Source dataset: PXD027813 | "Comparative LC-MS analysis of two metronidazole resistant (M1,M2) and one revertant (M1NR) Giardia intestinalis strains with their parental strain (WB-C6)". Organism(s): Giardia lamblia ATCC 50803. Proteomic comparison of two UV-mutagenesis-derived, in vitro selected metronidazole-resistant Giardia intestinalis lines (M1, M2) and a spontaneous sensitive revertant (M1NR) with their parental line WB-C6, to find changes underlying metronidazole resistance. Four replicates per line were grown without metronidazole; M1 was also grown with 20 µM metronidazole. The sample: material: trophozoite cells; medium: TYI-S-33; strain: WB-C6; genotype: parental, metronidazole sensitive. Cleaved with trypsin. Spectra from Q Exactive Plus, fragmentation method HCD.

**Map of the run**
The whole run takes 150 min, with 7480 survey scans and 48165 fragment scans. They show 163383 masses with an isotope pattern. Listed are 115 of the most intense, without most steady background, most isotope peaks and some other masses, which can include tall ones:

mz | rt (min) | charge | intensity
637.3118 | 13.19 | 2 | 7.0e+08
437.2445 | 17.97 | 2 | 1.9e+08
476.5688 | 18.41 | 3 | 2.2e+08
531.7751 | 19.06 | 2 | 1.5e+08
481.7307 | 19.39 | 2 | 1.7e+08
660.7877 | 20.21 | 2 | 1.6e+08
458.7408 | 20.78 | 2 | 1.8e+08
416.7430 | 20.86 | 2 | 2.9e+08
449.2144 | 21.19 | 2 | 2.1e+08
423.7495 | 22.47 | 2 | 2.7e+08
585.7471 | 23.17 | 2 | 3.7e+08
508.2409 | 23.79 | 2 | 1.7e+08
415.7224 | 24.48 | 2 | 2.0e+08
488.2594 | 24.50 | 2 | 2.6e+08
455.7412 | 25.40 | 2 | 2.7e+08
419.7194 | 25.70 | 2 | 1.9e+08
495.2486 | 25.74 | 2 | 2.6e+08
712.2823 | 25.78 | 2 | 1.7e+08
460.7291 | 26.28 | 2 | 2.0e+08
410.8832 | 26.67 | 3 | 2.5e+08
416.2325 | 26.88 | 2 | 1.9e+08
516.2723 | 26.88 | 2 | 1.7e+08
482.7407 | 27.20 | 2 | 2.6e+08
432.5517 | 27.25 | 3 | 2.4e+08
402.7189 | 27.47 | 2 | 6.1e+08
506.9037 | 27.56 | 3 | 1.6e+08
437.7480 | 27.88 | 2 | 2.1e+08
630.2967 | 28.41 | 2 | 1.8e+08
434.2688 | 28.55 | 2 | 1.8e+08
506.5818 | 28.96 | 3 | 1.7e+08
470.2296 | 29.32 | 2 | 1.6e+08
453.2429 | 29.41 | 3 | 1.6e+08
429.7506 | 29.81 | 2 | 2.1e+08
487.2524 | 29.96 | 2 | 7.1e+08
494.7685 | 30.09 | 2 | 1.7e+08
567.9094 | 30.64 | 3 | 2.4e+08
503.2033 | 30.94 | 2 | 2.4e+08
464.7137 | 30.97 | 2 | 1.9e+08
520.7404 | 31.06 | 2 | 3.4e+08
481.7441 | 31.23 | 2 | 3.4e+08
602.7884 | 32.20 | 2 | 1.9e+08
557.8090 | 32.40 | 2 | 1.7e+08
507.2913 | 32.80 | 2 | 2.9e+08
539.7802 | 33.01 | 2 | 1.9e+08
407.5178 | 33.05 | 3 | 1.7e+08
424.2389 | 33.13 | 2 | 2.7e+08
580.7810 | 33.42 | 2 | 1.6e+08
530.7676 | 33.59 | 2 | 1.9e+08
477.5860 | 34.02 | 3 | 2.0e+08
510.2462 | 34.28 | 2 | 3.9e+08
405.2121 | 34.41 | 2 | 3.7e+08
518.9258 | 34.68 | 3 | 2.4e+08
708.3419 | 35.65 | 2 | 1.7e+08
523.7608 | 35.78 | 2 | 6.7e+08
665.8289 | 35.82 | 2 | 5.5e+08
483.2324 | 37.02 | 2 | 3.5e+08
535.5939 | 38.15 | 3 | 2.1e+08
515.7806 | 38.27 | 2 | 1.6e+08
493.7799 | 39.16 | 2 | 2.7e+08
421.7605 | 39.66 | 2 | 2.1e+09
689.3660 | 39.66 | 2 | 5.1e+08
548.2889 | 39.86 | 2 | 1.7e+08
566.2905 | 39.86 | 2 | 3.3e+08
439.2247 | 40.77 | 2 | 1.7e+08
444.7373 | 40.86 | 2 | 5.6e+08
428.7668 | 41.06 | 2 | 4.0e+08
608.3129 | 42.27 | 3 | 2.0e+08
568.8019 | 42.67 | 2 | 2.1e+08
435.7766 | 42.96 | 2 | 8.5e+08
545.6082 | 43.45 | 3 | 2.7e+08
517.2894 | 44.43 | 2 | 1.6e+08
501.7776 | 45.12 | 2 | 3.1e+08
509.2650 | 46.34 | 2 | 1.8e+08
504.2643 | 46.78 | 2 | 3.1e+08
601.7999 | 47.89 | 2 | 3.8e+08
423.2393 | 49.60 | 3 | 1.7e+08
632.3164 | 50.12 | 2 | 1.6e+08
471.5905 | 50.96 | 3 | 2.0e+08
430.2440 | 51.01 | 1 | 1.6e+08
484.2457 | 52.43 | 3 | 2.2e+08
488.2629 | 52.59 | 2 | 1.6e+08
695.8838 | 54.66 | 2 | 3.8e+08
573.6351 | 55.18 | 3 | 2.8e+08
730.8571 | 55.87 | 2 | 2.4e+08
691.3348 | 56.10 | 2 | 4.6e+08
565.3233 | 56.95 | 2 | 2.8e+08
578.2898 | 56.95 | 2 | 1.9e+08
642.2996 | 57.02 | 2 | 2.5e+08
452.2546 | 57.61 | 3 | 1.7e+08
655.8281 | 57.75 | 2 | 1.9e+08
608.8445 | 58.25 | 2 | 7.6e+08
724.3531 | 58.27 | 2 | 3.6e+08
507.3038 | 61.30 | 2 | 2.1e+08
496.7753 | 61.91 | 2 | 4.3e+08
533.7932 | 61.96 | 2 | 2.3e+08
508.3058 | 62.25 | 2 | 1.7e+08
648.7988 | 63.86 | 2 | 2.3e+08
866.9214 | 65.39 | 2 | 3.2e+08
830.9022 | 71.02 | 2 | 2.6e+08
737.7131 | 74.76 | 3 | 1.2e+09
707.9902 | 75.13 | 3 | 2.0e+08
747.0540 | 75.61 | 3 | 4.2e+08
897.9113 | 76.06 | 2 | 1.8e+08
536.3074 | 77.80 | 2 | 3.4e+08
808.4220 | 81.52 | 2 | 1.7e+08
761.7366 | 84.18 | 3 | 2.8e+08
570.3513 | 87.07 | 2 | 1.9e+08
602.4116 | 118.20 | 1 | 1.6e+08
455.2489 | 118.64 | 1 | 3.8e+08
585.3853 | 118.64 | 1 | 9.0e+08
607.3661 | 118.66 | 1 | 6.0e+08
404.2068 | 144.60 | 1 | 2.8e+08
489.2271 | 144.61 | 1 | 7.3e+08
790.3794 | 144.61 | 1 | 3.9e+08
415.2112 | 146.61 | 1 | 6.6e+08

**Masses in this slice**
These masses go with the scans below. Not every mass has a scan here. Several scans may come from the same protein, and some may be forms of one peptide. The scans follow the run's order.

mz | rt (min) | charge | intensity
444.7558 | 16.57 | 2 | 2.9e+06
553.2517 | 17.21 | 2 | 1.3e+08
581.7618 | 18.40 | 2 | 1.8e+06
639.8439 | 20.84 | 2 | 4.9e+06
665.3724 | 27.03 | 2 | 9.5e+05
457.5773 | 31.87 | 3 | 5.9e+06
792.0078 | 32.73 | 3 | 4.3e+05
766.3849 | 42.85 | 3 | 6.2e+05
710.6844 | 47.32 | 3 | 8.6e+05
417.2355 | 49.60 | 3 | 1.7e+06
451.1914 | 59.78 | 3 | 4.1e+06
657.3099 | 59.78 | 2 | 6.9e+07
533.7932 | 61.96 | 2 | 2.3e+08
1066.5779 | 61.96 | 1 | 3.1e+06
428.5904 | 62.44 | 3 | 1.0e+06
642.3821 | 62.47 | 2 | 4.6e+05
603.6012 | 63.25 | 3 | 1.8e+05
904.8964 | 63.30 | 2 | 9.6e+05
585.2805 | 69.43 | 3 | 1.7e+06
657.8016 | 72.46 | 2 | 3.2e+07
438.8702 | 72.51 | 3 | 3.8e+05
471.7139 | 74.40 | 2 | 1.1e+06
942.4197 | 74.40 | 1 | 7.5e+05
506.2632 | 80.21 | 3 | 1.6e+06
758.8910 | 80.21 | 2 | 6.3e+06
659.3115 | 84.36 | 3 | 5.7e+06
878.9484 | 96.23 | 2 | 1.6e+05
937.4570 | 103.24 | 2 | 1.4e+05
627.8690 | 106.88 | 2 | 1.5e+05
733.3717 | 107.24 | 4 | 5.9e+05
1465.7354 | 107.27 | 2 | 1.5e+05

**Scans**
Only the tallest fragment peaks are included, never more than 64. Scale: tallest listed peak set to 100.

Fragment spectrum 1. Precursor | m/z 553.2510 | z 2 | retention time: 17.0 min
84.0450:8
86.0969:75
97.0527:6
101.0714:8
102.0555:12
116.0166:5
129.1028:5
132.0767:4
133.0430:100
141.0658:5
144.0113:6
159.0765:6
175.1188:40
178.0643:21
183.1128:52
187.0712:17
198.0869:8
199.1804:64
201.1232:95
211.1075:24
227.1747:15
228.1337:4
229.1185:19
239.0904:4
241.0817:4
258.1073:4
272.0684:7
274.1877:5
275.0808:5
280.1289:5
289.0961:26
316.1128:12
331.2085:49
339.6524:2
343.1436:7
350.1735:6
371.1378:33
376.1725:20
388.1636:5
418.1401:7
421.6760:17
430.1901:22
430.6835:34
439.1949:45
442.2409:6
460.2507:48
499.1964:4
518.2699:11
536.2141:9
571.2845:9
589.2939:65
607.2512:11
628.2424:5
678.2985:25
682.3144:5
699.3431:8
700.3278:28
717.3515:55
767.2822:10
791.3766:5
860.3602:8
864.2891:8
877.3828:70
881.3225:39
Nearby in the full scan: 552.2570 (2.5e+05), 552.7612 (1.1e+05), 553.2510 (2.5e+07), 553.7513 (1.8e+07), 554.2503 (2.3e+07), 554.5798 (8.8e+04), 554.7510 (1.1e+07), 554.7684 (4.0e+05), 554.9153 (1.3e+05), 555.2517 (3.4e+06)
Proposed peptide: EVC[+57.0215]QEEGVR
ID confidence: confident, 99%
Other possibilities: nothing close
Protein: Protein disulfide isomerase PDI5 (GL50803_008064, A0A644EZT8)
Marked peaks: 84.0450 [imm(E-H2O)] | 101.0714 [imm(Q)] | 102.0555 [a1] | 133.0430 [imm(C(cam))] | 159.0765 [int EG-CO] | 175.1188 [y1] | 187.0712 [int EG] | 201.1232 [a2] | 211.1075 [b2-H2O] | 229.1185 [b2] | 258.1073 [int QE] | 274.1877 [y2] | 289.0961 [int C[+57.0215]Q] | 316.1128 [int EEG] | 331.2085 [y3] | 350.1735 [y6-H2O++] | 371.1378 [b3-H2O] | 388.1636 [int VC[+57.0215]Q] | 418.1401 [int C[+57.0215]QE] | 430.1901 [y7-H2O++] | 430.6835 [y7-NH3++] | 439.1949 [y7++] | 442.2409 [y4-H2O] | 460.2507 [y4] | 499.1964 [b4-H2O] | 571.2845 [y5-H2O] | 589.2939 [y5] | 628.2424 [b5-H2O] | 699.3431 [y6-H2O] | 700.3278 [y6-NH3] | 717.3515 [y6] | 860.3602 [y7-NH3] | 877.3828 [y7]

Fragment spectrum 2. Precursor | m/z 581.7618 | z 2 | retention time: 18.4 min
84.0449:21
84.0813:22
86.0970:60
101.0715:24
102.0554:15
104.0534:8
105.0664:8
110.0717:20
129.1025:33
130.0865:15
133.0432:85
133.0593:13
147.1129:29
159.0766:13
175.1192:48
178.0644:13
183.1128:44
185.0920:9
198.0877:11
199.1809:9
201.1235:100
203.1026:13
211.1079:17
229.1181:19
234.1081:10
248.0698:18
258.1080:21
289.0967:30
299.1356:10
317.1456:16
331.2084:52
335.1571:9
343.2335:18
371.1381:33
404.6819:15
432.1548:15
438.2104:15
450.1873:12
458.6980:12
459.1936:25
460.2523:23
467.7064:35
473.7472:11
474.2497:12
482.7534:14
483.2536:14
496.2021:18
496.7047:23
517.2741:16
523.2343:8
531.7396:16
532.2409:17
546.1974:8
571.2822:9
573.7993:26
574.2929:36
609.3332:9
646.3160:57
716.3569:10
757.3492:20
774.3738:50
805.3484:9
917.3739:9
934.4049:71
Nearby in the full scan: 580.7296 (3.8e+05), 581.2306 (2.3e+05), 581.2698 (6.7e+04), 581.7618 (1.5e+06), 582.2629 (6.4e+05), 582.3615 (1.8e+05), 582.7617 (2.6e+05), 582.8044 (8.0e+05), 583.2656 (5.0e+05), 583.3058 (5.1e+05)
Proposed peptide: EVC[+57.0215]QE[+57.0215]EGVR
ID confidence: unlikely, 35%
Other possibilities: EVC[+57.0215]QEE[+57.0215]GVR - unlikely, 35%
Protein: Protein disulfide isomerase PDI5 (GL50803_008064, A0A644EZT8), if the peptide is right
Marked peaks (top candidate): 84.0449 [imm(E-H2O)] | 101.0715 [imm(Q)] | 102.0554 [a1] | 133.0432 [imm(C(cam))] | 175.1192 [y1] | 201.1235 [a2] | 211.1079 [b2-H2O] | 229.1181 [b2] | 331.2084 [y3] | 371.1381 [b3-H2O] | 458.6980 [y7-H2O++] | 459.1936 [y7-NH3++] | 460.2523 [y4] | 467.7064 [y7++] | 646.3160 [y5] | 757.3492 [y6-NH3] | 774.3738 [y6] | 917.3739 [y7-NH3] | 934.4049 [y7]

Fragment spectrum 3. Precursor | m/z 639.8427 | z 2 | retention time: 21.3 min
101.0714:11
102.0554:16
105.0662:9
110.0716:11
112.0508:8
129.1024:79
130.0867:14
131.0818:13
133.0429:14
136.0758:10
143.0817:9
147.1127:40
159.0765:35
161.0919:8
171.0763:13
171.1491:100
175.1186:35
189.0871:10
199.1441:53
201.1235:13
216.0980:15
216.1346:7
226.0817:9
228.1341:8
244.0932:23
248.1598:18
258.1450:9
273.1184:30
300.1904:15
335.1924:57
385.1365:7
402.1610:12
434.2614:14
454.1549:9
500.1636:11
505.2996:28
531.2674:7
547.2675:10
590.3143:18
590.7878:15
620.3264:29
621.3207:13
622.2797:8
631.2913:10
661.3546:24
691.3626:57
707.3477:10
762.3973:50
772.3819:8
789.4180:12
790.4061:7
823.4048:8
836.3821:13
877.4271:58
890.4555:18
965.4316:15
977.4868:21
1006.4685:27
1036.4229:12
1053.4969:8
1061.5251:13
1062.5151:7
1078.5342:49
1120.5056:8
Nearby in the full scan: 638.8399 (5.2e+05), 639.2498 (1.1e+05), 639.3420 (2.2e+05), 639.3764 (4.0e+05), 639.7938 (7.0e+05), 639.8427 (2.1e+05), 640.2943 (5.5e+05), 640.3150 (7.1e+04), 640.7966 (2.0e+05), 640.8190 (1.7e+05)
Proposed peptide: VVTSTQASEQVK with an M+2 precursor
ID confidence: confident, 99%
Other possibilities: nothing close
Protein: Hexose transporter (GL50803_0011540, A8B299)
Marked peaks: 101.0714 [imm(Q)] | 102.0554 [imm(E)] | 129.1024 [y1-H2O] | 130.0867 [y1-NH3] | 147.1127 [y1] | 171.1491 [a2] | 199.1441 [b2] | 300.1904 [b3] | 531.2674 [y10-NH3++] | 590.3143 [y5] | 661.3546 [y6] | 772.3819 [y7-NH3] | 789.4180 [y7] | 890.4555 [y8] | 977.4868 [y9] | 1061.5251 [y10-NH3] | 1078.5342 [y10]

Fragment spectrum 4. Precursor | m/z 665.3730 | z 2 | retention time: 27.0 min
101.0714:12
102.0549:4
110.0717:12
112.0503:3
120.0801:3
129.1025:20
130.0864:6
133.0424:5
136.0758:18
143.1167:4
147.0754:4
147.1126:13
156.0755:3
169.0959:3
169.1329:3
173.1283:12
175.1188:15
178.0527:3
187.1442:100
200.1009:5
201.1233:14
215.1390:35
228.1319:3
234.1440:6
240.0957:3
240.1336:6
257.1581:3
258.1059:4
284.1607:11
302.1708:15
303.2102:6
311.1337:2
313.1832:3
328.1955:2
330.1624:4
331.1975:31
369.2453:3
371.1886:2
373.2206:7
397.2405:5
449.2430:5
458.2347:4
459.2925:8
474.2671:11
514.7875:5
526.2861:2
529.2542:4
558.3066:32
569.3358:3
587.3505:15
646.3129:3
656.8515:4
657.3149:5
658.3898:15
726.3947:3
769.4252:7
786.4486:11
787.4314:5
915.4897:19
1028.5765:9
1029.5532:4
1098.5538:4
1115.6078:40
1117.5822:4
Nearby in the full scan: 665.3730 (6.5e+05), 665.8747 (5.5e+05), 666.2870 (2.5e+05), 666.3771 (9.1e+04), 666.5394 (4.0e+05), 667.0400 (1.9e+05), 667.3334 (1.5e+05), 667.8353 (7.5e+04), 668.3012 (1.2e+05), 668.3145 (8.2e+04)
Proposed peptide: TISLEQAQKPSK
ID confidence: confident, 99%
Other possibilities: nothing close
Protein: Hexose transporter (GL50803_0011540, A8B299)
Marked peaks: 101.0714 [imm(Q)] | 102.0549 [imm(E)] | 129.1025 [y1-H2O] | 130.0864 [y1-NH3] | 147.1126 [y1] | 173.1283 [int IS-CO] | 187.1442 [a2] | 200.1009 [int QA] | 201.1233 [int IS] | 215.1390 [b2] | 234.1440 [y2] | 284.1607 [b3-H2O] | 302.1708 [b3] | 313.1832 [y3-H2O] | 328.1955 [int AQK] | 331.1975 [y3] | 397.2405 [b4-H2O] | 449.2430 [y8-H2O++] | 459.2925 [y4] | 514.7875 [y9++] | 526.2861 [b5-H2O] | 558.3066 [y10++] | 569.3358 [y5-H2O] | 587.3505 [y5] | 658.3898 [y6] | 769.4252 [y7-NH3] | 786.4486 [y7] | 915.4897 [y8] | 1028.5765 [y9] | 1115.6078 [y10]

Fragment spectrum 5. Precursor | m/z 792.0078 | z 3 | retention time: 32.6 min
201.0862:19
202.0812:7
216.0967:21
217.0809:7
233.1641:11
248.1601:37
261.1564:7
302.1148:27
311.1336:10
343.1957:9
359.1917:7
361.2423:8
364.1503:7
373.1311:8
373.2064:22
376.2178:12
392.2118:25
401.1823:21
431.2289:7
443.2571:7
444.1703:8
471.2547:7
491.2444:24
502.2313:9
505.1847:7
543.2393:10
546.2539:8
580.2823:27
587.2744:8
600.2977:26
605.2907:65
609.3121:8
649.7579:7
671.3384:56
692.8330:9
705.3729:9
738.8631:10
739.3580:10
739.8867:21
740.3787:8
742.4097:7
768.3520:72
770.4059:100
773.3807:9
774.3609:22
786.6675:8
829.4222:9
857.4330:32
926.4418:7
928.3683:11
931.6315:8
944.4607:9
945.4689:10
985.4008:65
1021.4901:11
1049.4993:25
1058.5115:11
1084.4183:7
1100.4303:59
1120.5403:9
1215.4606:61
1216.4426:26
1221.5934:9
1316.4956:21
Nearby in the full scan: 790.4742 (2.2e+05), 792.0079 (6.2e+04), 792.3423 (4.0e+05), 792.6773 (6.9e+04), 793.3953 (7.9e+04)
Proposed peptide: KVDGAEAVSSNTDDGC[+57.0215]YNDQTK
ID confidence: confident, 99%
Other possibilities: nothing close
Protein: Kinase, CAMK CAMKL (GL50803_0014364, A8BIZ4)
Marked peaks: 201.0862 [int AE] | 202.0812 [int SN] | 216.0967 [int NT] | 217.0809 [int TD] | 248.1601 [y2] | 343.1957 [b3] | 359.1917 [y3-NH3] | 376.2178 [y3] | 443.2571 [a5] | 471.2547 [b5] | 491.2444 [y4] | 580.2823 [b12++] | 587.2744 [y5-H2O] | 600.2977 [b6] | 605.2907 [y5] | 649.7579 [y11-H2O++] | 671.3384 [b7] | 742.4097 [a8] | 768.3520 [y6] | 770.4059 [b8] | 857.4330 [b9] | 944.4607 [b10] | 945.4689 [b10 13C] | 985.4008 [y8] | 1058.5115 [b11] | 1100.4303 [y9] | 1215.4606 [y10] | 1316.4956 [y11]

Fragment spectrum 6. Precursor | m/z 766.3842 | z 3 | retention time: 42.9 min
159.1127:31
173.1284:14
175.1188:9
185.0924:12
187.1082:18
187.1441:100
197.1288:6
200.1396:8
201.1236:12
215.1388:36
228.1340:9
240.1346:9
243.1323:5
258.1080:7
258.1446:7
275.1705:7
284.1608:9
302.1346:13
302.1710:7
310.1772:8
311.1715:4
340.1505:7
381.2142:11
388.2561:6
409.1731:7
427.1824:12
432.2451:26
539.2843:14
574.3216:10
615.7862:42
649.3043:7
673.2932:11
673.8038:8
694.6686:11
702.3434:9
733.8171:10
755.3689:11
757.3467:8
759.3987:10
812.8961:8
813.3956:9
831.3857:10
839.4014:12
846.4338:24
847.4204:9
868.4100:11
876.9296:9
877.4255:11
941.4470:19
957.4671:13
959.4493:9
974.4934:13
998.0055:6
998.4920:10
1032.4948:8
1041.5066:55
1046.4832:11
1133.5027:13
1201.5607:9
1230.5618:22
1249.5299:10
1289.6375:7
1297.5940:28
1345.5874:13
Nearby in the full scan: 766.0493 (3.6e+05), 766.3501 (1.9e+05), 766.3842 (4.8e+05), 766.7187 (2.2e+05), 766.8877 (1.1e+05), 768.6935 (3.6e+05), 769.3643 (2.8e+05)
Proposed peptide: TISLEQAQKPSKDDTDSASFK with an M+1 precursor
ID confidence: probable, 90%
Other possibilities: nothing close
Protein: Hexose transporter (GL50803_0011540, A8B299)
Marked peaks: 173.1284 [int IS-CO] | 185.0924 [int PS] | 187.1441 [a2] | 197.1288 [b2-H2O] | 201.1236 [int IS] | 215.1388 [b2] | 243.1323 [int LE] | 258.1080 [int EQ] | 284.1608 [b3-H2O] | 302.1710 [b3] | 381.2142 [y3] | 427.1824 [y8-NH3++] | 539.2843 [y5] | 649.3043 [y12++] | 694.6686 [y19+++] | 755.3689 [y7] | 812.8961 [y15++] | 813.3956 [y15++ 13C] | 868.4100 [y16-NH3++] | 876.9296 [y16++] | 877.4255 [y16++ 13C] | 941.4470 [y17++] | 1032.4948 [y19-H2O++] | 1041.5066 [y19++] | 1297.5940 [y12]

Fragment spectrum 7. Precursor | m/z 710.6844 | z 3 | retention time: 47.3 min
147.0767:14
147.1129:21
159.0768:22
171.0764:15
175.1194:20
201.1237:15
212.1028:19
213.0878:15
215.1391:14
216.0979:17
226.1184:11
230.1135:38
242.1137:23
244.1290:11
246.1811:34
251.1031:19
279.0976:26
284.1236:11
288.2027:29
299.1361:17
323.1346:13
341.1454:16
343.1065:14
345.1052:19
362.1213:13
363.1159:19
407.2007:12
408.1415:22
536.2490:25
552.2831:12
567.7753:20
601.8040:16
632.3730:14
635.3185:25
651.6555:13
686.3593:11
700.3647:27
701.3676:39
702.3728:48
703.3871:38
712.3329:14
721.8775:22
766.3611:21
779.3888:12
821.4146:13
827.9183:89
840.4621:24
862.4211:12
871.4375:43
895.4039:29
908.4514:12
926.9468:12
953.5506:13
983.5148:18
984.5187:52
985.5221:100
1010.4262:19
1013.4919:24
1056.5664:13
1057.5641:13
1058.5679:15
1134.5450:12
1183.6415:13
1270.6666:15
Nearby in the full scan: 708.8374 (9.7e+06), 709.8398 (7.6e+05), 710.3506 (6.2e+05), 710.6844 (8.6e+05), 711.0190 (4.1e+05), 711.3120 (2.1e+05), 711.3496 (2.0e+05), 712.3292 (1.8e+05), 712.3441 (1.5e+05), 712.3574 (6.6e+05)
Proposed peptide: ASTQSPDATSTELHAASVEVK with an M+1 precursor
ID confidence: confident, 99%
Other possibilities: nothing close
Protein: Hexose transporter (GL50803_0011540, A8B299)
Marked peaks: 147.1129 [y1] | 159.0768 [b2] | 212.1028 [int AAS-H2O] | 230.1135 [int AAS] | 242.1137 [b3-H2O] | 246.1811 [y2] | 284.1236 [int PDA] | 686.3593 [y13++] | 721.8775 [y14++] | 779.3888 [y15++] | 827.9183 [y16++] | 840.4621 [y8] | 862.4211 [y17-H2O++] | 871.4375 [y17++] | 926.9468 [y18-NH3++] | 953.5506 [y9] | 1183.6415 [y11] | 1270.6666 [y12]

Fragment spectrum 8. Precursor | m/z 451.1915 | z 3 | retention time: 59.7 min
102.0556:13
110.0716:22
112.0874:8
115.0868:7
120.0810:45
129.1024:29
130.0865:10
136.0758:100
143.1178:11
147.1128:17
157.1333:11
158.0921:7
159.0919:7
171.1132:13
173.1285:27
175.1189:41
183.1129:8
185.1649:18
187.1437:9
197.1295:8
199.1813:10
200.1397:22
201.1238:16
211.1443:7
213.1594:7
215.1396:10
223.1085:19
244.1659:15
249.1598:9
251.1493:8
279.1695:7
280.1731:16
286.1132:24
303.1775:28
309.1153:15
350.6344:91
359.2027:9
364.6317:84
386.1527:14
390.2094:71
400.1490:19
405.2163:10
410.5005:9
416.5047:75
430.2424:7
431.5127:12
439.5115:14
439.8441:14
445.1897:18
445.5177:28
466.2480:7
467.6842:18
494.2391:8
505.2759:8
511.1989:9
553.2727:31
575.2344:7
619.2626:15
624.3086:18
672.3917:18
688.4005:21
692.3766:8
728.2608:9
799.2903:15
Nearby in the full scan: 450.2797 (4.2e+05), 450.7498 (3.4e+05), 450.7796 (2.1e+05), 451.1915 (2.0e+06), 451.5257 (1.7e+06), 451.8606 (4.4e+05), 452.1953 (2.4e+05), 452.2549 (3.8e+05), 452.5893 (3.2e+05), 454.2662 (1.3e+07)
Proposed peptide: NGEFLEAYSGAR with a calcium ion in place of two protons (+37.947 Da) (unlocalised)
ID confidence: probable, 90%
Other possibilities: nothing close
Protein: Protein disulfide isomerase PDI5 (GL50803_008064, A0A644EZT8)
Marked peaks: 102.0556 [imm(E)] | 112.0874 [imm(R-NH3)] | 120.0810 [imm(F)] | 136.0758 [imm(Y)] | 158.0921 [y1-NH3] | 175.1189 [y1] | 303.1775 [y3] | 390.2094 [y4] | 445.1897 [p-H2O+++] | 445.5177 [p-NH3+++] | 553.2727 [y5] | 619.2626 [y11++] | 624.3086 [y6] | 728.2608 [b6] | 799.2903 [b7]

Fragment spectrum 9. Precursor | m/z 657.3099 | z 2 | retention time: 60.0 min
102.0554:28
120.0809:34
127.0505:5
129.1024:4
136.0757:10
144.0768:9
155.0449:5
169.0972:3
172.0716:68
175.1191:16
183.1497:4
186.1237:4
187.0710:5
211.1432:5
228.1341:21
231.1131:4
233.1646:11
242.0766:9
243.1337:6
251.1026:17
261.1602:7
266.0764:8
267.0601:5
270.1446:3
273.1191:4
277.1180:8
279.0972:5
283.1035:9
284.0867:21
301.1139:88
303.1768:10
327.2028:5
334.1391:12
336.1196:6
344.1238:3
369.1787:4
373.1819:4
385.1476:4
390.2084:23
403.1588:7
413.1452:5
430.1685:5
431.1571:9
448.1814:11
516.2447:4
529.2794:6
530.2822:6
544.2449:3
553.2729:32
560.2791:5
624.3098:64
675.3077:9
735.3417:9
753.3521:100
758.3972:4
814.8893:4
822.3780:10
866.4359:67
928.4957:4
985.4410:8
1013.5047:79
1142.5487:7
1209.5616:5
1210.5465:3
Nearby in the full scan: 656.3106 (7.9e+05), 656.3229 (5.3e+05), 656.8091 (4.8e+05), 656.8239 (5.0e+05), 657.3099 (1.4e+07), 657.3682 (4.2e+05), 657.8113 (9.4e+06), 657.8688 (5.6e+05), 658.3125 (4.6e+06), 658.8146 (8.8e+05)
Compared with scan 8, the neutral mass is about 37.95 Da lighter. Recurring here: scan 8's y1, y3, y4, y5 and y6.
Proposed peptide: NGEFLEAYSGAR
ID confidence: confident, 99%
Other possibilities: nothing close
Protein: Protein disulfide isomerase PDI5 (GL50803_008064, A0A644EZT8)
Marked peaks: 102.0554 [imm(E)] | 120.0809 [imm(F)] | 136.0757 [imm(Y)] | 144.0768 [a2] | 155.0449 [b2-NH3] | 172.0716 [b2] | 175.1191 [y1] | 187.0710 [int GE] | 233.1646 [int FL-CO] | 243.1337 [int LE] | 251.1026 [int YS] | 261.1602 [int FL] | 273.1191 [a3] | 277.1180 [int EF] | 283.1035 [b3-H2O] | 284.0867 [b3-NH3] | 301.1139 [b3] | 303.1768 [y3] | 334.1391 [int GEF] | 373.1819 [y4-NH3] | 390.2084 [y4] | 430.1685 [b4-H2O] | 431.1571 [b4-NH3] | 448.1814 [b4] | 544.2449 [b5-NH3] | 553.2729 [y5] | 624.3098 [y6] | 735.3417 [y7-H2O] | 753.3521 [y7] | 866.4359 [y8] | 1013.5047 [y9] | 1142.5487 [y10]

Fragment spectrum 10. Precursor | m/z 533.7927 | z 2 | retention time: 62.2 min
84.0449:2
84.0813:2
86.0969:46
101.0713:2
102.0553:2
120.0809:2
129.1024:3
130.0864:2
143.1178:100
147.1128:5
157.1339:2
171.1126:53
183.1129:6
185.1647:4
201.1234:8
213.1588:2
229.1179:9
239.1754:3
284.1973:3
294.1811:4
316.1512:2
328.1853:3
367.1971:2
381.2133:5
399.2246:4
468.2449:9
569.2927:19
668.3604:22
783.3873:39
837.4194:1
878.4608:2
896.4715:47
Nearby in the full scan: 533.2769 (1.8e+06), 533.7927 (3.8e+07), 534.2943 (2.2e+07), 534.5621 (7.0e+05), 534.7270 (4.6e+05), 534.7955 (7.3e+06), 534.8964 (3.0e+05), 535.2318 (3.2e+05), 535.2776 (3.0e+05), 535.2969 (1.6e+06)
Proposed peptide: AVLDVTSSFK
ID confidence: confident, 99%
Other possibilities: nothing close
Protein: Protein disulfide isomerase PDI5 (GL50803_008064, A0A644EZT8)
Marked peaks: 84.0813 [imm(K-NH3)] | 86.0969 [imm(L/I)] | 120.0809 [imm(F)] | 129.1024 [y1-H2O] | 130.0864 [y1-NH3] | 143.1178 [a2] | 147.1128 [y1] | 171.1126 [b2] | 183.1129 [int VT-H2O] | 185.1647 [int VL-CO] | 201.1234 [int VT] | 213.1588 [int VL] | 229.1179 [int LD] | 284.1973 [b3] | 294.1811 [y2] | 316.1512 [int DVT] | 328.1853 [int VLD] | 381.2133 [y3] | 399.2246 [b4] | 468.2449 [y4] | 569.2927 [y5] | 668.3604 [y6] | 783.3873 [y7] | 878.4608 [y8-H2O] | 896.4715 [y8]

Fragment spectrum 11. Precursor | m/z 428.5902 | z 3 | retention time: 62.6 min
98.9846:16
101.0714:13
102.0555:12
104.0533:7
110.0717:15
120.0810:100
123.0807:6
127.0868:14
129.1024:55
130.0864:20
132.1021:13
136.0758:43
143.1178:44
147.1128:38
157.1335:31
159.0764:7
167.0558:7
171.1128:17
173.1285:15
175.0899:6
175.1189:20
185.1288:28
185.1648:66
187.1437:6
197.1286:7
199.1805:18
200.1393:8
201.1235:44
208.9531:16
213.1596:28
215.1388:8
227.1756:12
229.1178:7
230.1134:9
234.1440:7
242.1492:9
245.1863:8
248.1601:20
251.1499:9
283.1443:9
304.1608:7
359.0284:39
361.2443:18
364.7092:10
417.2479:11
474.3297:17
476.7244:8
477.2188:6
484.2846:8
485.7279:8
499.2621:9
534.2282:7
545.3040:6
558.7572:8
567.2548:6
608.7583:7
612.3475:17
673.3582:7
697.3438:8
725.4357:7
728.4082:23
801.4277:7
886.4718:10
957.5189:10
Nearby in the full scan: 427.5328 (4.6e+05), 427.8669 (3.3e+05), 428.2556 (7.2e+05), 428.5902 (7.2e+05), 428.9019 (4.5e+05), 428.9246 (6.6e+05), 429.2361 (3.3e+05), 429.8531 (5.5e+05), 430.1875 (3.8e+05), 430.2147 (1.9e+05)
Proposed peptide: DLKPENILLTK
ID confidence: probable, 95%
Other possibilities: nothing close
Protein: Kinase, CAMK CAMKL (GL50803_0014364, A8BIZ4)
Marked peaks: 102.0555 [imm(E)] | 129.1024 [y1-H2O] | 130.0864 [y1-NH3] | 147.1128 [y1] | 201.1235 [a2] | 229.1178 [b2] | 248.1601 [y2] | 361.2443 [y3] | 474.3297 [y4] | 697.3438 [b6]

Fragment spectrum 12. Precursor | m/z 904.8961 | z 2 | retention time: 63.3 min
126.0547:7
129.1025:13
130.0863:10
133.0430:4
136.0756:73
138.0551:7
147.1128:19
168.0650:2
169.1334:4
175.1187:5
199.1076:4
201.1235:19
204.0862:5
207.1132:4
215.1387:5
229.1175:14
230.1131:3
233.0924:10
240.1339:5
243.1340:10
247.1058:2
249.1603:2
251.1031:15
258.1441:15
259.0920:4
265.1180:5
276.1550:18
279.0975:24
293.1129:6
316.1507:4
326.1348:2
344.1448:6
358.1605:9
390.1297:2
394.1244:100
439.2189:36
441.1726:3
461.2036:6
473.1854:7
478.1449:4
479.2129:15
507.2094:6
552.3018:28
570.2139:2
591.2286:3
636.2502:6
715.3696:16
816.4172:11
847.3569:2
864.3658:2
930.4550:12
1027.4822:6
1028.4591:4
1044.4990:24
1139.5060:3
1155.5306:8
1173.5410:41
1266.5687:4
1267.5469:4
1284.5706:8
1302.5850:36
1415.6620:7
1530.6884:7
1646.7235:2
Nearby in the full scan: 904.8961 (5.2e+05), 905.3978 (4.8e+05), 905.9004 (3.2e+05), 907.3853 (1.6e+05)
Proposed peptide: YDDLEENNTYLYEK
ID confidence: confident, 99%
Other possibilities: nothing close
Protein: Ankyrin repeat protein 1 (GL50803_0032676, A8BIN3)
Marked peaks: 129.1025 [y1-H2O] | 130.0863 [y1-NH3] | 136.0756 [imm(Y)] | 147.1128 [y1] | 201.1235 [int DL-CO] | 215.1387 [int LE-CO] | 229.1175 [int DL] | 243.1340 [int LE] | 247.1058 [int TY-H2O] | 251.1031 [a2] | 258.1441 [y2-H2O] | 259.0920 [int EE] | 265.1180 [int TY] | 276.1550 [y2] | 279.0975 [b2] | 293.1129 [int YE] | 344.1448 [int DDL] | 358.1605 [int DLE] | 394.1244 [b3] | 439.2189 [y3] | 473.1854 [int DDLE] | 479.2129 [a4] | 507.2094 [b4] | 552.3018 [y4] | 636.2502 [b5] | 715.3696 [y5] | 816.4172 [y6] | 930.4550 [y7] | 1027.4822 [y8-NH3] | 1044.4990 [y8] | 1155.5306 [y9-H2O] | 1173.5410 [y9] | 1284.5706 [y10-H2O] | 1302.5850 [y10] | 1415.6620 [y11] | 1530.6884 [y12]

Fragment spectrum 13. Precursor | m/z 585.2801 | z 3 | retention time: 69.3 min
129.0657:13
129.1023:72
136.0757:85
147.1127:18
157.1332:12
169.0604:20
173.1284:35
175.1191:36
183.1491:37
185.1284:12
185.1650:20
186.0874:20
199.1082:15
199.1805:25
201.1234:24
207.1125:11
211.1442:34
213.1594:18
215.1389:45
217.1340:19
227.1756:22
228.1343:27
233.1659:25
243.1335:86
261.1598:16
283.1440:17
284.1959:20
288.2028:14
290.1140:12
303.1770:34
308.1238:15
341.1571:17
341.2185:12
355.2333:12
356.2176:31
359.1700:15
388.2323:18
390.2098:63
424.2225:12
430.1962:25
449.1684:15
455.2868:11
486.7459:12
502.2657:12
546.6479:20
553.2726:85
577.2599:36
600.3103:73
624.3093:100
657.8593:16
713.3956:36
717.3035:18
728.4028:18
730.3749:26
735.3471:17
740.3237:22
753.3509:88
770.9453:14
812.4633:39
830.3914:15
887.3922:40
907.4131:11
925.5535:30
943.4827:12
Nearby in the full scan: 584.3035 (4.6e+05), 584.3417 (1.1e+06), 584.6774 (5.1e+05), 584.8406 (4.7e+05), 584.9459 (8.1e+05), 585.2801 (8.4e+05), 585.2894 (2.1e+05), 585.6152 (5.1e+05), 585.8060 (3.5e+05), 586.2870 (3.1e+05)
Proposed peptide: FYKN[+0.9840]GEFLEAYSGAR with an M+1 precursor
ID confidence: probable, 85%
Other possibilities: nothing close
Protein: Protein disulfide isomerase PDI5 (GL50803_008064, A0A644EZT8)
Marked peaks: 136.0757 [imm(Y)] | 175.1191 [y1] | 283.1440 [a2] | 290.1140 [int YSG-H2O] | 303.1770 [y3] | 308.1238 [int YSG] | 390.2098 [y4] | 430.1962 [int KN[+0.9840]GE] | 449.1684 [int N[+0.9840]GEF] | 553.2726 [y5] | 624.3093 [y6] | 735.3471 [y7-H2O] | 740.3237 [b6] | 753.3509 [y7] | 887.3922 [b7]

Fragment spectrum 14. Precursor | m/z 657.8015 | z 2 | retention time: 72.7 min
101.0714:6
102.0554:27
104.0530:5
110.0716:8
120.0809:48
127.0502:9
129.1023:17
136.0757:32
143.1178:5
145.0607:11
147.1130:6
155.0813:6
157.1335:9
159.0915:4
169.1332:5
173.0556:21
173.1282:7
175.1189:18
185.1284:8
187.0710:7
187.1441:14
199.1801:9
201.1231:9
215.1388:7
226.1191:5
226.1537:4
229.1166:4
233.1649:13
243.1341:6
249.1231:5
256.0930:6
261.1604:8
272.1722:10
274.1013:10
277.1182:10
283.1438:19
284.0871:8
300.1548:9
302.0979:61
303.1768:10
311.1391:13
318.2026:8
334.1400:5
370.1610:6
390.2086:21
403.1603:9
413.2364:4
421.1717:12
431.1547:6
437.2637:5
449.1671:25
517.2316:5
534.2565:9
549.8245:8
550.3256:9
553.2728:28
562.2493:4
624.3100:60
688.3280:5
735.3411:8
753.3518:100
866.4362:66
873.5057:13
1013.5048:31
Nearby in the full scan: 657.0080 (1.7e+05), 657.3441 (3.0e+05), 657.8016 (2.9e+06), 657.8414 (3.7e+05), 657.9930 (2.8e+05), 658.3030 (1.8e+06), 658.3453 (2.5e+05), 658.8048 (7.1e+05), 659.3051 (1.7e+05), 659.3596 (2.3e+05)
Compared with scan 9, this peptide measures about 0.98 Da heavier. The peaks in common include scan 9's y1, y3, y4, y5, y6, y7, y8 and y9. Shifted by that mass: that scan's b2 to 173.0556, b3 to 302.0979, b4 to 449.1671.
Proposed peptide: N[+0.9840]GEFLEAYSGAR
ID confidence: confident, 98%
Other possibilities: nothing close
Protein: Protein disulfide isomerase PDI5 (GL50803_008064, A0A644EZT8)
Marked peaks: 102.0554 [imm(E)] | 120.0809 [imm(F)] | 136.0757 [imm(Y)] | 145.0607 [a2] | 173.0556 [b2] | 175.1189 [y1] | 187.0710 [int GE] | 215.1388 [int LE-CO] | 233.1649 [int FL-CO] | 243.1341 [int LE] | 249.1231 [int EF-CO] | 261.1604 [int FL] | 274.1013 [a3] | 277.1182 [int EF] | 284.0871 [b3-H2O] | 302.0979 [b3] | 303.1768 [y3] | 334.1400 [int GEF] | 390.2086 [y4] | 421.1717 [a4] | 431.1547 [b4-H2O] | 449.1671 [b4] | 534.2565 [a5] | 553.2728 [y5] | 562.2493 [b5] | 624.3100 [y6] | 735.3411 [y7-H2O] | 753.3518 [y7] | 866.4362 [y8] | 1013.5048 [y9]

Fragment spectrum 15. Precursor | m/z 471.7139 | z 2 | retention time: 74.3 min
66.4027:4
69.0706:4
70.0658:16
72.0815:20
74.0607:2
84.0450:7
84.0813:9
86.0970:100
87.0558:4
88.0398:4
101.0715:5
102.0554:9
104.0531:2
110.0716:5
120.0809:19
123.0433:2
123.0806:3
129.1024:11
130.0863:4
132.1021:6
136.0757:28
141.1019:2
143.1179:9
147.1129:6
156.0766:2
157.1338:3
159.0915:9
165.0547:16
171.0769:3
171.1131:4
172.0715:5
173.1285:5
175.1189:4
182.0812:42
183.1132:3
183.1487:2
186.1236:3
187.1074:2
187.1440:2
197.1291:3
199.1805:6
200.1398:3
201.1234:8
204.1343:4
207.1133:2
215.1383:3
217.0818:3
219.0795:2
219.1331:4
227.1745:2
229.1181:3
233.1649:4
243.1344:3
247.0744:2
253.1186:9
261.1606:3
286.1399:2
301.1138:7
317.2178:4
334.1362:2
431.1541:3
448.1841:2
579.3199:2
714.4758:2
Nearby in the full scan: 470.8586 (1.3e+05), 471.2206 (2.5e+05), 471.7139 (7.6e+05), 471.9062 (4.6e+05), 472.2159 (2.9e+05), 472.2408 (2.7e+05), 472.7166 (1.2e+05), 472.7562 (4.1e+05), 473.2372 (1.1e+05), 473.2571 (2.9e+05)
Relative to scan 9, this peptide measures about 371.19 Da lighter. The peaks in common include that scan's b2, b3 and b4. Moved by the same mass: that scan's y5 to 182.0812 (y1 here), y6 to 253.1186 (y2 here).
Proposed peptide: NGEFLEAY
ID confidence: probable, 95%
Other possibilities: nothing close
Protein: Protein disulfide isomerase PDI5 (GL50803_008064, A0A644EZT8)
Marked peaks: 84.0450 [imm(E-H2O)] | 86.0970 [imm(L/I)] | 87.0558 [a1] | 102.0554 [imm(E)] | 120.0809 [imm(F)] | 136.0757 [imm(Y)] | 172.0715 [b2] | 182.0812 [y1] | 215.1383 [int LE-CO] | 233.1649 [int FL-CO] | 243.1344 [int LE] | 253.1186 [y2] | 261.1606 [int FL] | 301.1138 [b3] | 431.1541 [b4-NH3] | 448.1841 [b4]

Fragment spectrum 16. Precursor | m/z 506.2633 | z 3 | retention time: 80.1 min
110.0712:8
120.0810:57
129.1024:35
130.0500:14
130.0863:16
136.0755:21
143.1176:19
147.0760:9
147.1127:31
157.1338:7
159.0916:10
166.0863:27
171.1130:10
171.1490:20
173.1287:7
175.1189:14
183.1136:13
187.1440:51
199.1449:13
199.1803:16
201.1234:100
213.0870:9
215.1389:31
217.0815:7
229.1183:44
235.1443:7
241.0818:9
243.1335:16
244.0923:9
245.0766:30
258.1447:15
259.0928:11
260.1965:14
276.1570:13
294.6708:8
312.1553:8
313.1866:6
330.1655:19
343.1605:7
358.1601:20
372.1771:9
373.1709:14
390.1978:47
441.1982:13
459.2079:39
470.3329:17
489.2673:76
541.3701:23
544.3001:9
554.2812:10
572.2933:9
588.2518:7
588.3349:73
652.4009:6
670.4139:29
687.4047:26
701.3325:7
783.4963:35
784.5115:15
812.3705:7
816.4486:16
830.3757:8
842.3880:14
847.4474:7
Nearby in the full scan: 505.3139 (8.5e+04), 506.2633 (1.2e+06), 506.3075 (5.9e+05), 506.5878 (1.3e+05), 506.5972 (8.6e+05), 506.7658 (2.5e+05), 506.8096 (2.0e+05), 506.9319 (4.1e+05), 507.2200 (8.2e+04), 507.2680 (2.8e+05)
Proposed peptide: TLDEIEEVVVNEK
ID confidence: confident, 99%
Other possibilities: nothing close
Protein: Hexose transporter (GL50803_0011540, A8B299)
Marked peaks: 129.1024 [y1-H2O] | 130.0863 [y1-NH3] | 147.1127 [y1] | 171.1490 [int VV-CO] | 187.1440 [a2] | 199.1449 [int VV] | 201.1234 [int LD-CO] | 215.1389 [b2] | 217.0815 [int DE-CO] | 229.1183 [int LD] | 241.0818 [int EE-H2O] | 243.1335 [int EI] | 244.0923 [int NE] | 245.0766 [int DE] | 258.1447 [y2-H2O] | 259.0928 [int EE] | 276.1570 [y2] | 294.6708 [y5++] | 312.1553 [b3-H2O] | 313.1866 [int VVN] | 330.1655 [b3] | 343.1605 [int VNE] | 358.1601 [int LDE] | 372.1771 [int EIE] | 373.1709 [y3-NH3] | 390.1978 [y3] | 441.1982 [b4-H2O] | 459.2079 [b4] | 489.2673 [y4] | 544.3001 [a5] | 554.2812 [b5-H2O] | 572.2933 [b5] | 588.3349 [y5] | 687.4047 [y6] | 701.3325 [b6] | 812.3705 [b7-H2O] | 816.4486 [y7] | 830.3757 [b7]

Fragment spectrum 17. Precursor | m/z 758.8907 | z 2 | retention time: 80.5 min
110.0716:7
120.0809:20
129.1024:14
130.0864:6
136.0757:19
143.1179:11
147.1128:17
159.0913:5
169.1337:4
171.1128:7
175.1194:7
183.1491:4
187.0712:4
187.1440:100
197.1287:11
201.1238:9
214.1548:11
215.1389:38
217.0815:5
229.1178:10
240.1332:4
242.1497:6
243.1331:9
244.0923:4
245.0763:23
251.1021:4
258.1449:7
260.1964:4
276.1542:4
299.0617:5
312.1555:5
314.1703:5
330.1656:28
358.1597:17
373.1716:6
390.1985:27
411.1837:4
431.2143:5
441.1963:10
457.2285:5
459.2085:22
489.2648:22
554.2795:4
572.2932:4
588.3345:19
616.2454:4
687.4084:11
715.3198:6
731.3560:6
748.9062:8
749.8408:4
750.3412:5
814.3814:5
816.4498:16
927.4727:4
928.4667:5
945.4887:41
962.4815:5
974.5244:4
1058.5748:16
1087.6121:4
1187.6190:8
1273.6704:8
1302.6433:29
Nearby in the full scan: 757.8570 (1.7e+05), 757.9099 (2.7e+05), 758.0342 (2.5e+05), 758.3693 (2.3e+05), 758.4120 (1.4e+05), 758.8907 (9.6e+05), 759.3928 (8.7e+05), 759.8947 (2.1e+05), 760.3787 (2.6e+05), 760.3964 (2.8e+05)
Same neutral mass as scan 16, in a different charge state and at about the same time. Recurring here: that scan's b5, y1, y2, y3, y4, y5, y6 and y7.
Proposed peptide: TLDEIEEVVVNEK
ID confidence: confident, 99%
Other possibilities: nothing close
Protein: Hexose transporter (GL50803_0011540, A8B299)
Marked peaks: 129.1024 [y1-H2O] | 130.0864 [y1-NH3] | 147.1128 [y1] | 187.1440 [a2] | 197.1287 [b2-H2O] | 201.1238 [int LD-CO] | 215.1389 [b2] | 217.0815 [int DE-CO] | 229.1178 [int LD] | 243.1331 [int EI] | 244.0923 [int NE] | 245.0763 [int DE] | 258.1449 [y2-H2O] | 276.1542 [y2] | 312.1555 [b3-H2O] | 330.1656 [b3] | 358.1597 [int LDE] | 373.1716 [y3-NH3] | 390.1985 [y3] | 431.2143 [a4] | 441.1963 [b4-H2O] | 457.2285 [int EEVV] | 459.2085 [b4] | 489.2648 [y4] | 554.2795 [b5-H2O] | 572.2932 [b5] | 588.3345 [y5] | 687.4084 [y6] | 816.4498 [y7] | 927.4727 [y8-H2O] | 928.4667 [y8-NH3] | 945.4887 [y8] | 1058.5748 [y9] | 1187.6190 [y10] | 1302.6433 [y11]

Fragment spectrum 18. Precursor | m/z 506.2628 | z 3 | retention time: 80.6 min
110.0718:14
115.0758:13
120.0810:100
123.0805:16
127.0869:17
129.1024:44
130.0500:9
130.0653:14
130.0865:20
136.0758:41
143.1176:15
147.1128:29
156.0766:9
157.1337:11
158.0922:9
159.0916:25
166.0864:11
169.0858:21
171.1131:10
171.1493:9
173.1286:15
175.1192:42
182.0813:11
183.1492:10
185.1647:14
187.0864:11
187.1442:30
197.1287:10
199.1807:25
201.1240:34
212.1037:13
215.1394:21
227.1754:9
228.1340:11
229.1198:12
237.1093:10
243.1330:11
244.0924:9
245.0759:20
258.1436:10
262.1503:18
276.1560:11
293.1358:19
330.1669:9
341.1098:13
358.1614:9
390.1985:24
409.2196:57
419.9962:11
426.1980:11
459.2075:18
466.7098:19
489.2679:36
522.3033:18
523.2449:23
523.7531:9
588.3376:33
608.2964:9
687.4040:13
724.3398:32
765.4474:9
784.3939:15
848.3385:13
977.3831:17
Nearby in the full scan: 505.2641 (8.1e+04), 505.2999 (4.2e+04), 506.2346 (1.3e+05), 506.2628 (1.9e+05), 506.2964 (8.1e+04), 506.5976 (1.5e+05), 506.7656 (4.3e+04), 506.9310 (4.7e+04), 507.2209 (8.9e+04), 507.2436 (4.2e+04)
The same neutral mass as scan 17, at another charge and at about the same time. Shared peaks include scan 17's b3, b4, y1, y2, y3, y4, y5 and y6.
Proposed peptide: TLDEIEEVVVNEK
ID confidence: confident, 99%
Other possibilities: nothing close
Protein: Hexose transporter (GL50803_0011540, A8B299)
Marked peaks: 129.1024 [y1-H2O] | 130.0865 [y1-NH3] | 147.1128 [y1] | 187.1442 [a2] | 197.1287 [b2-H2O] | 215.1394 [b2] | 258.1436 [y2-H2O] | 276.1560 [y2] | 330.1669 [b3] | 358.1614 [int LDE] | 390.1985 [y3] | 459.2075 [b4] | 489.2679 [y4] | 588.3376 [y5] | 687.4040 [y6]

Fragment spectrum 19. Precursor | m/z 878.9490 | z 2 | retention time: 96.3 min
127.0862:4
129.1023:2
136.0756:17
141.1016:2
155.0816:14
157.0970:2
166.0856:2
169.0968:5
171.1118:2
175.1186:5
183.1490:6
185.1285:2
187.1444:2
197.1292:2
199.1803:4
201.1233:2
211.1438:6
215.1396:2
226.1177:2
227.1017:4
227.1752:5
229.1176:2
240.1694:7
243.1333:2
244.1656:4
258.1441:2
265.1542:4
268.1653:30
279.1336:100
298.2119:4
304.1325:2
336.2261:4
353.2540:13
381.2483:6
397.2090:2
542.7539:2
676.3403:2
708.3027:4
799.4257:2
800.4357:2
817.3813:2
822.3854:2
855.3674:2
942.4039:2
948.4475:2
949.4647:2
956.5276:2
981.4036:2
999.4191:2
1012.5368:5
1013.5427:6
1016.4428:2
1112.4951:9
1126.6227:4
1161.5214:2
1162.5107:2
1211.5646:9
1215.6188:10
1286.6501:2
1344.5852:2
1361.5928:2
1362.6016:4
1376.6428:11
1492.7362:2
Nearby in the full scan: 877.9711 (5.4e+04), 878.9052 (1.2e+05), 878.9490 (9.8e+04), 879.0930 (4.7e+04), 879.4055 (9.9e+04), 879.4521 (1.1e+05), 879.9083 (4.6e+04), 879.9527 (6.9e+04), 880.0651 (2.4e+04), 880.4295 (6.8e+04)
Proposed peptide: GPLLPSQEHEFSGLVF
ID confidence: possible, 60%
Other possibilities: nothing close
Protein: Kinase, CAMK CAMKL (GL50803_0014364, A8BIZ4), if the peptide is right
Marked peaks: 127.0862 [a2] | 155.0816 [b2] | 166.0856 [y1] | 240.1694 [a3] | 258.1441 [int SGL] | 265.1542 [y2] | 268.1653 [b3] | 353.2540 [a4] | 381.2483 [b4] | 1376.6428 [y12] | 1492.7362 [b14]

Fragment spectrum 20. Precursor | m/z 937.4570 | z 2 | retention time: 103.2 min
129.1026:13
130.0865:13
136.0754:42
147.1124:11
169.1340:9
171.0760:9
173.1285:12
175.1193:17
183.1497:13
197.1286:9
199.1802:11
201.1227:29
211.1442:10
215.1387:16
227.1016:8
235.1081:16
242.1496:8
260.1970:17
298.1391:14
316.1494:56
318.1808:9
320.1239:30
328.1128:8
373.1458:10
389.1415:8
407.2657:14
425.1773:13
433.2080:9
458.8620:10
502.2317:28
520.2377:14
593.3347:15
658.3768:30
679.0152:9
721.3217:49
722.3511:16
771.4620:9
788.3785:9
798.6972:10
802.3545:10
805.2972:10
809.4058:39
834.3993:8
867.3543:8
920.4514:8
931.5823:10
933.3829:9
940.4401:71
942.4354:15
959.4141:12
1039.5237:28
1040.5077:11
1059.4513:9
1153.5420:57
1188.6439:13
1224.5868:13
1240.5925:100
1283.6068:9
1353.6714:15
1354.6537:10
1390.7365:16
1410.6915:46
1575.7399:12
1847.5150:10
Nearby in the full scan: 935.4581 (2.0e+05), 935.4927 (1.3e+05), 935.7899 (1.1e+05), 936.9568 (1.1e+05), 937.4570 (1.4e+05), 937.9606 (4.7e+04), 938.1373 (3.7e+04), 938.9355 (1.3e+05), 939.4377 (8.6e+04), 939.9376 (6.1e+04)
Proposed peptide: LSDFGLSNVMSEGEFLK with an M+1 precursor
ID confidence: confident, 99%
Other possibilities: nothing close
Protein: Kinase, CAMK CAMKL (GL50803_0014364, A8BIZ4)
Marked peaks: 129.1026 [y1-H2O] | 130.0865 [y1-NH3] | 147.1124 [y1] | 173.1285 [a2] | 201.1227 [b2] | 260.1970 [y2] | 298.1391 [b3-H2O] | 316.1494 [b3] | 318.1808 [int FGL] | 320.1239 [int DFG] | 407.2657 [y3] | 433.2080 [int DFGL] | 502.2317 [b5-H2O] | 520.2377 [b5] | 593.3347 [y5] | 809.4058 [y7] | 834.3993 [b8] | 940.4401 [y8] | 1039.5237 [y9] | 1153.5420 [y10] | 1240.5925 [y11] | 1353.6714 [y12] | 1410.6915 [y13]

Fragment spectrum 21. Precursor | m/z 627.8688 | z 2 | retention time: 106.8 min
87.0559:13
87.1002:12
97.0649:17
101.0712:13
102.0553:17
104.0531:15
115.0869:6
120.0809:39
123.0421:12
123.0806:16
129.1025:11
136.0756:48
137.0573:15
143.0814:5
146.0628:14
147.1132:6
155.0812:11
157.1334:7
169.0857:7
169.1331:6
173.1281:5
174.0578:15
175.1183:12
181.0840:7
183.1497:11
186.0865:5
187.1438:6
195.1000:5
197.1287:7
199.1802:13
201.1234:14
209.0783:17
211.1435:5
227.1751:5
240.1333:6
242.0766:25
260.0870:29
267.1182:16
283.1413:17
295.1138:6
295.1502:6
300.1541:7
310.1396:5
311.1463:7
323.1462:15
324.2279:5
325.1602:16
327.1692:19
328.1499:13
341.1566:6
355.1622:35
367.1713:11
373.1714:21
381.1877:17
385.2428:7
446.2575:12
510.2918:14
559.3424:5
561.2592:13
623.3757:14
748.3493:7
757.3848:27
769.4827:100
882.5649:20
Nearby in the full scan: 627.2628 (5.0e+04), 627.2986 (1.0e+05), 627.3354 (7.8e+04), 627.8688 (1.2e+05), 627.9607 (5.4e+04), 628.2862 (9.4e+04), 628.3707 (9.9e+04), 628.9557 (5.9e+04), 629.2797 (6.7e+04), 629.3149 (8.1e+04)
Proposed peptide: DGSLLPIIDALK
ID confidence: confident, 99%
Other possibilities: nothing close
Protein: Uncharacterized protein (GL50803_002267, A8BLI0)
Marked peaks: 129.1025 [y1-H2O] | 147.1132 [y1] | 242.0766 [b3-H2O] | 260.0870 [b3] | 300.1541 [int IDA] | 324.2279 [int LLP] | 355.1622 [b4-H2O] | 373.1714 [b4] | 385.2428 [y7++] | 446.2575 [y4] | 510.2918 [int PIIDA] | 559.3424 [y5] | 623.3757 [int PIIDAL] | 769.4827 [y7] | 882.5649 [y8]

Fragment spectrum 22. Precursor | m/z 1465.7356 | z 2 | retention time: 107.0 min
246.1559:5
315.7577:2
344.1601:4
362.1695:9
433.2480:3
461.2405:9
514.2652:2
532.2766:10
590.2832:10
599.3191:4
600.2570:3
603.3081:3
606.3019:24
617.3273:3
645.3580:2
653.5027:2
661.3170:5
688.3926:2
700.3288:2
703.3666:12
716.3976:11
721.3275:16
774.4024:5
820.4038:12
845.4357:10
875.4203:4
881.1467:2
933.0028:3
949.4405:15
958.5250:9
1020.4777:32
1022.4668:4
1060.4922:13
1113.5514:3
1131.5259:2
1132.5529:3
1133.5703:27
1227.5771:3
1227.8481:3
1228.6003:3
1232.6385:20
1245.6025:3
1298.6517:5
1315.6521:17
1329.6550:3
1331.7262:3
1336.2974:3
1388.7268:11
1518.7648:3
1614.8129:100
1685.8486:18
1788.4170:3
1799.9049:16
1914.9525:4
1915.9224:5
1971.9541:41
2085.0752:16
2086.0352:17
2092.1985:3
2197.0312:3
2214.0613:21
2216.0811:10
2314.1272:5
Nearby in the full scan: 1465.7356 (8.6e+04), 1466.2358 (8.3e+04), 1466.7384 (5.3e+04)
Proposed peptide: ALAPTYVELGDNAPEGVVIAEVDC[+57.0215]TVAR with an M+1 precursor
ID confidence: confident, 99%
Other possibilities: nothing close
Protein: Protein disulfide isomerase PDI5 (GL50803_008064, A0A644EZT8)
Marked peaks: 246.1559 [y2] | 344.1601 [int PTY-H2O] | 362.1695 [int PTY] | 461.2405 [int PTYV] | 590.2832 [int PTYVE] | 599.3191 [b6-H2O] | 606.3019 [y5] | 617.3273 [b6] | 703.3666 [int PTYVEL] | 716.3976 [b7] | 721.3275 [y6] | 820.4038 [y7] | 845.4357 [b8] | 949.4405 [y8] | 958.5250 [b9] | 1020.4777 [y9] | 1133.5703 [y10] | 1227.5771 [b12-NH3] | 1232.6385 [y11] | 1315.6521 [b13] | 1388.7268 [y13] | 1614.8129 [y15] | 1685.8486 [y16] | 1799.9049 [y17] | 1914.9525 [y18] | 1971.9541 [y19] | 2197.0312 [y21-NH3] | 2214.0613 [y21]

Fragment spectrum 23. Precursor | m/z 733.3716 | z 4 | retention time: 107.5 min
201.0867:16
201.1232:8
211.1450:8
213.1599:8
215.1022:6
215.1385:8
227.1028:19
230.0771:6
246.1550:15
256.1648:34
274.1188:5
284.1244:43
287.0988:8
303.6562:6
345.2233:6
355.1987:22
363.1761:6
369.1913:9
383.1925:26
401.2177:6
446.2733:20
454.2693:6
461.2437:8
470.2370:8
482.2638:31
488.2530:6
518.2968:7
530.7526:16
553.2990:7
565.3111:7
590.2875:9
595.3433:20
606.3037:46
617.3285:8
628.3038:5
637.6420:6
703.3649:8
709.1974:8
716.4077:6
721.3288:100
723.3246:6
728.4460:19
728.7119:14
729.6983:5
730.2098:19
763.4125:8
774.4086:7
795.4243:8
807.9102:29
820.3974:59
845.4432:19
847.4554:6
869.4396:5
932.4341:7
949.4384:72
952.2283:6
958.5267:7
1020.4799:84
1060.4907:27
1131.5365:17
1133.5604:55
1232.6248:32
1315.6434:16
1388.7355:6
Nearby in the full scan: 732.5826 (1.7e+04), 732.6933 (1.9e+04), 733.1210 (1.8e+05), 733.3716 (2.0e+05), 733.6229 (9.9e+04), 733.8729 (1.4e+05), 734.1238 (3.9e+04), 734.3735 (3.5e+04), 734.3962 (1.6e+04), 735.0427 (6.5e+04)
Proposed peptide: ALAPTYVELGDNAPEGVVIAEVDC[+57.0215]TVAR with an M+1 precursor
ID confidence: confident, 99%
Other possibilities: nothing close
Protein: Protein disulfide isomerase PDI5 (GL50803_008064, A0A644EZT8)
Marked peaks: 201.0867 [int AE] | 201.1232 [int TV] | 213.1599 [int VI] | 215.1022 [int VD] | 227.1028 [int PE] | 230.0771 [int DN] | 246.1550 [y2] | 256.1648 [b3] | 284.1244 [int PEG] | 287.0988 [int GDN] | 303.6562 [y5++] | 345.2233 [y3] | 383.1925 [int PEGV] | 446.2733 [y4] | 454.2693 [b5] | 482.2638 [int PEGVV] | 595.3433 [int PEGVVI] | 606.3037 [y5] | 617.3285 [b6] | 703.3649 [int PTYVEL] | 716.4077 [b7] | 721.3288 [y6] | 807.9102 [y15++] | 820.3974 [y7] | 845.4432 [b8] | 949.4384 [y8] | 958.5267 [b9] | 1020.4799 [y9] | 1133.5604 [y10] | 1232.6248 [y11] | 1315.6434 [b13] | 1388.7355 [y13]

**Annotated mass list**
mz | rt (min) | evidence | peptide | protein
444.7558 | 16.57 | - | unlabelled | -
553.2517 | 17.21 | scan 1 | EVC[+57.0215]QEEGVR | Protein disulfide isomerase PDI5 (A0A644EZT8)
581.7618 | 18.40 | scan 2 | EVC[+57.0215]QE[+57.0215]EGVR (only a guess) | Protein disulfide isomerase PDI5 (A0A644EZT8), if the peptide is right
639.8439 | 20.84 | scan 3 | VVTSTQASEQVK with an M+2 precursor | Hexose transporter (A8B299)
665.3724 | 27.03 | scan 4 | TISLEQAQKPSK | Hexose transporter (A8B299)
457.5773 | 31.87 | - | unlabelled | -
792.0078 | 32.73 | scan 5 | KVDGAEAVSSNTDDGC[+57.0215]YNDQTK | Kinase, CAMK CAMKL (A8BIZ4)
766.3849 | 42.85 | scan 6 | TISLEQAQKPSKDDTDSASFK with an M+1 precursor | Hexose transporter (A8B299)
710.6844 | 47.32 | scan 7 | ASTQSPDATSTELHAASVEVK with an M+1 precursor | Hexose transporter (A8B299)
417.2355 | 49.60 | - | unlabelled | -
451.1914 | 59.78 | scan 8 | NGEFLEAYSGAR with a calcium ion in place of two protons (+37.947 Da); the site is not settled | Protein disulfide isomerase PDI5 (A0A644EZT8)
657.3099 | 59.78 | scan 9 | NGEFLEAYSGAR | Protein disulfide isomerase PDI5 (A0A644EZT8)
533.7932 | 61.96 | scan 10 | AVLDVTSSFK | Protein disulfide isomerase PDI5 (A0A644EZT8)
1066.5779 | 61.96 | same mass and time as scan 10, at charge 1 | AVLDVTSSFK | Protein disulfide isomerase PDI5 (A0A644EZT8)
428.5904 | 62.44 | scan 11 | DLKPENILLTK | Kinase, CAMK CAMKL (A8BIZ4)
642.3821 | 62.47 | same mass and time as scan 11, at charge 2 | DLKPENILLTK | Kinase, CAMK CAMKL (A8BIZ4)
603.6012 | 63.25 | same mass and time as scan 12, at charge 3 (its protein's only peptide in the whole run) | YDDLEENNTYLYEK | Ankyrin repeat protein 1 (A8BIN3) (rests on one peptide)
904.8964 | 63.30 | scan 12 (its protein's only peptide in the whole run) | YDDLEENNTYLYEK | Ankyrin repeat protein 1 (A8BIN3) (rests on one peptide)
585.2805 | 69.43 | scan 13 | FYKN[+0.9840]GEFLEAYSGAR with an M+1 precursor | Protein disulfide isomerase PDI5 (A0A644EZT8)
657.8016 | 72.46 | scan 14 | N[+0.9840]GEFLEAYSGAR | Protein disulfide isomerase PDI5 (A0A644EZT8)
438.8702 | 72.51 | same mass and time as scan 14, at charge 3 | N[+0.9840]GEFLEAYSGAR | Protein disulfide isomerase PDI5 (A0A644EZT8)
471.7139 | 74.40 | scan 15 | NGEFLEAY | Protein disulfide isomerase PDI5 (A0A644EZT8)
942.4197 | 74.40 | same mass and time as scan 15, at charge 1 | NGEFLEAY | Protein disulfide isomerase PDI5 (A0A644EZT8)
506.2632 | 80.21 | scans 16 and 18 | TLDEIEEVVVNEK | Hexose transporter (A8B299)
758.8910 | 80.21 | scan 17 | TLDEIEEVVVNEK | Hexose transporter (A8B299)
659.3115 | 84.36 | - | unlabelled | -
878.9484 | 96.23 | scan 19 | GPLLPSQEHEFSGLVF (uncertain) | Kinase, CAMK CAMKL (A8BIZ4), if the peptide is right
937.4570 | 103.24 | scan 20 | LSDFGLSNVMSEGEFLK with an M+1 precursor | Kinase, CAMK CAMKL (A8BIZ4)
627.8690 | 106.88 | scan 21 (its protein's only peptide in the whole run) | DGSLLPIIDALK | Uncharacterized protein (A8BLI0) (rests on one peptide)
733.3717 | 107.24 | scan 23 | ALAPTYVELGDNAPEGVVIAEVDC[+57.0215]TVAR with an M+1 precursor | Protein disulfide isomerase PDI5 (A0A644EZT8)
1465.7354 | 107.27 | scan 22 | ALAPTYVELGDNAPEGVVIAEVDC[+57.0215]TVAR with an M+1 precursor | Protein disulfide isomerase PDI5 (A0A644EZT8)

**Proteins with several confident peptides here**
- Scans 1, 8, 9, 10, 13, 14, 15, 22 and 23: 6 peptides of Protein disulfide isomerase PDI5 (GL50803_008064, A0A644EZT8). These scans cover residues 14-23, 46-82 and 89-103 of its 116 residues. Scan 2 may belong here too.
- Scans 3, 4, 6, 7, 16, 17 and 18: 5 peptides of Hexose transporter (GL50803_0011540, A8B299). These scans cover residues 232-285 and 488-500 of its 512 residues.
- Scans 5, 11 and 20: 3 peptides of Kinase, CAMK CAMKL (GL50803_0014364, A8BIZ4). These scans cover residues 134-144, 150-166 and 446-467 of its 629 residues. Scan 19 may belong here too.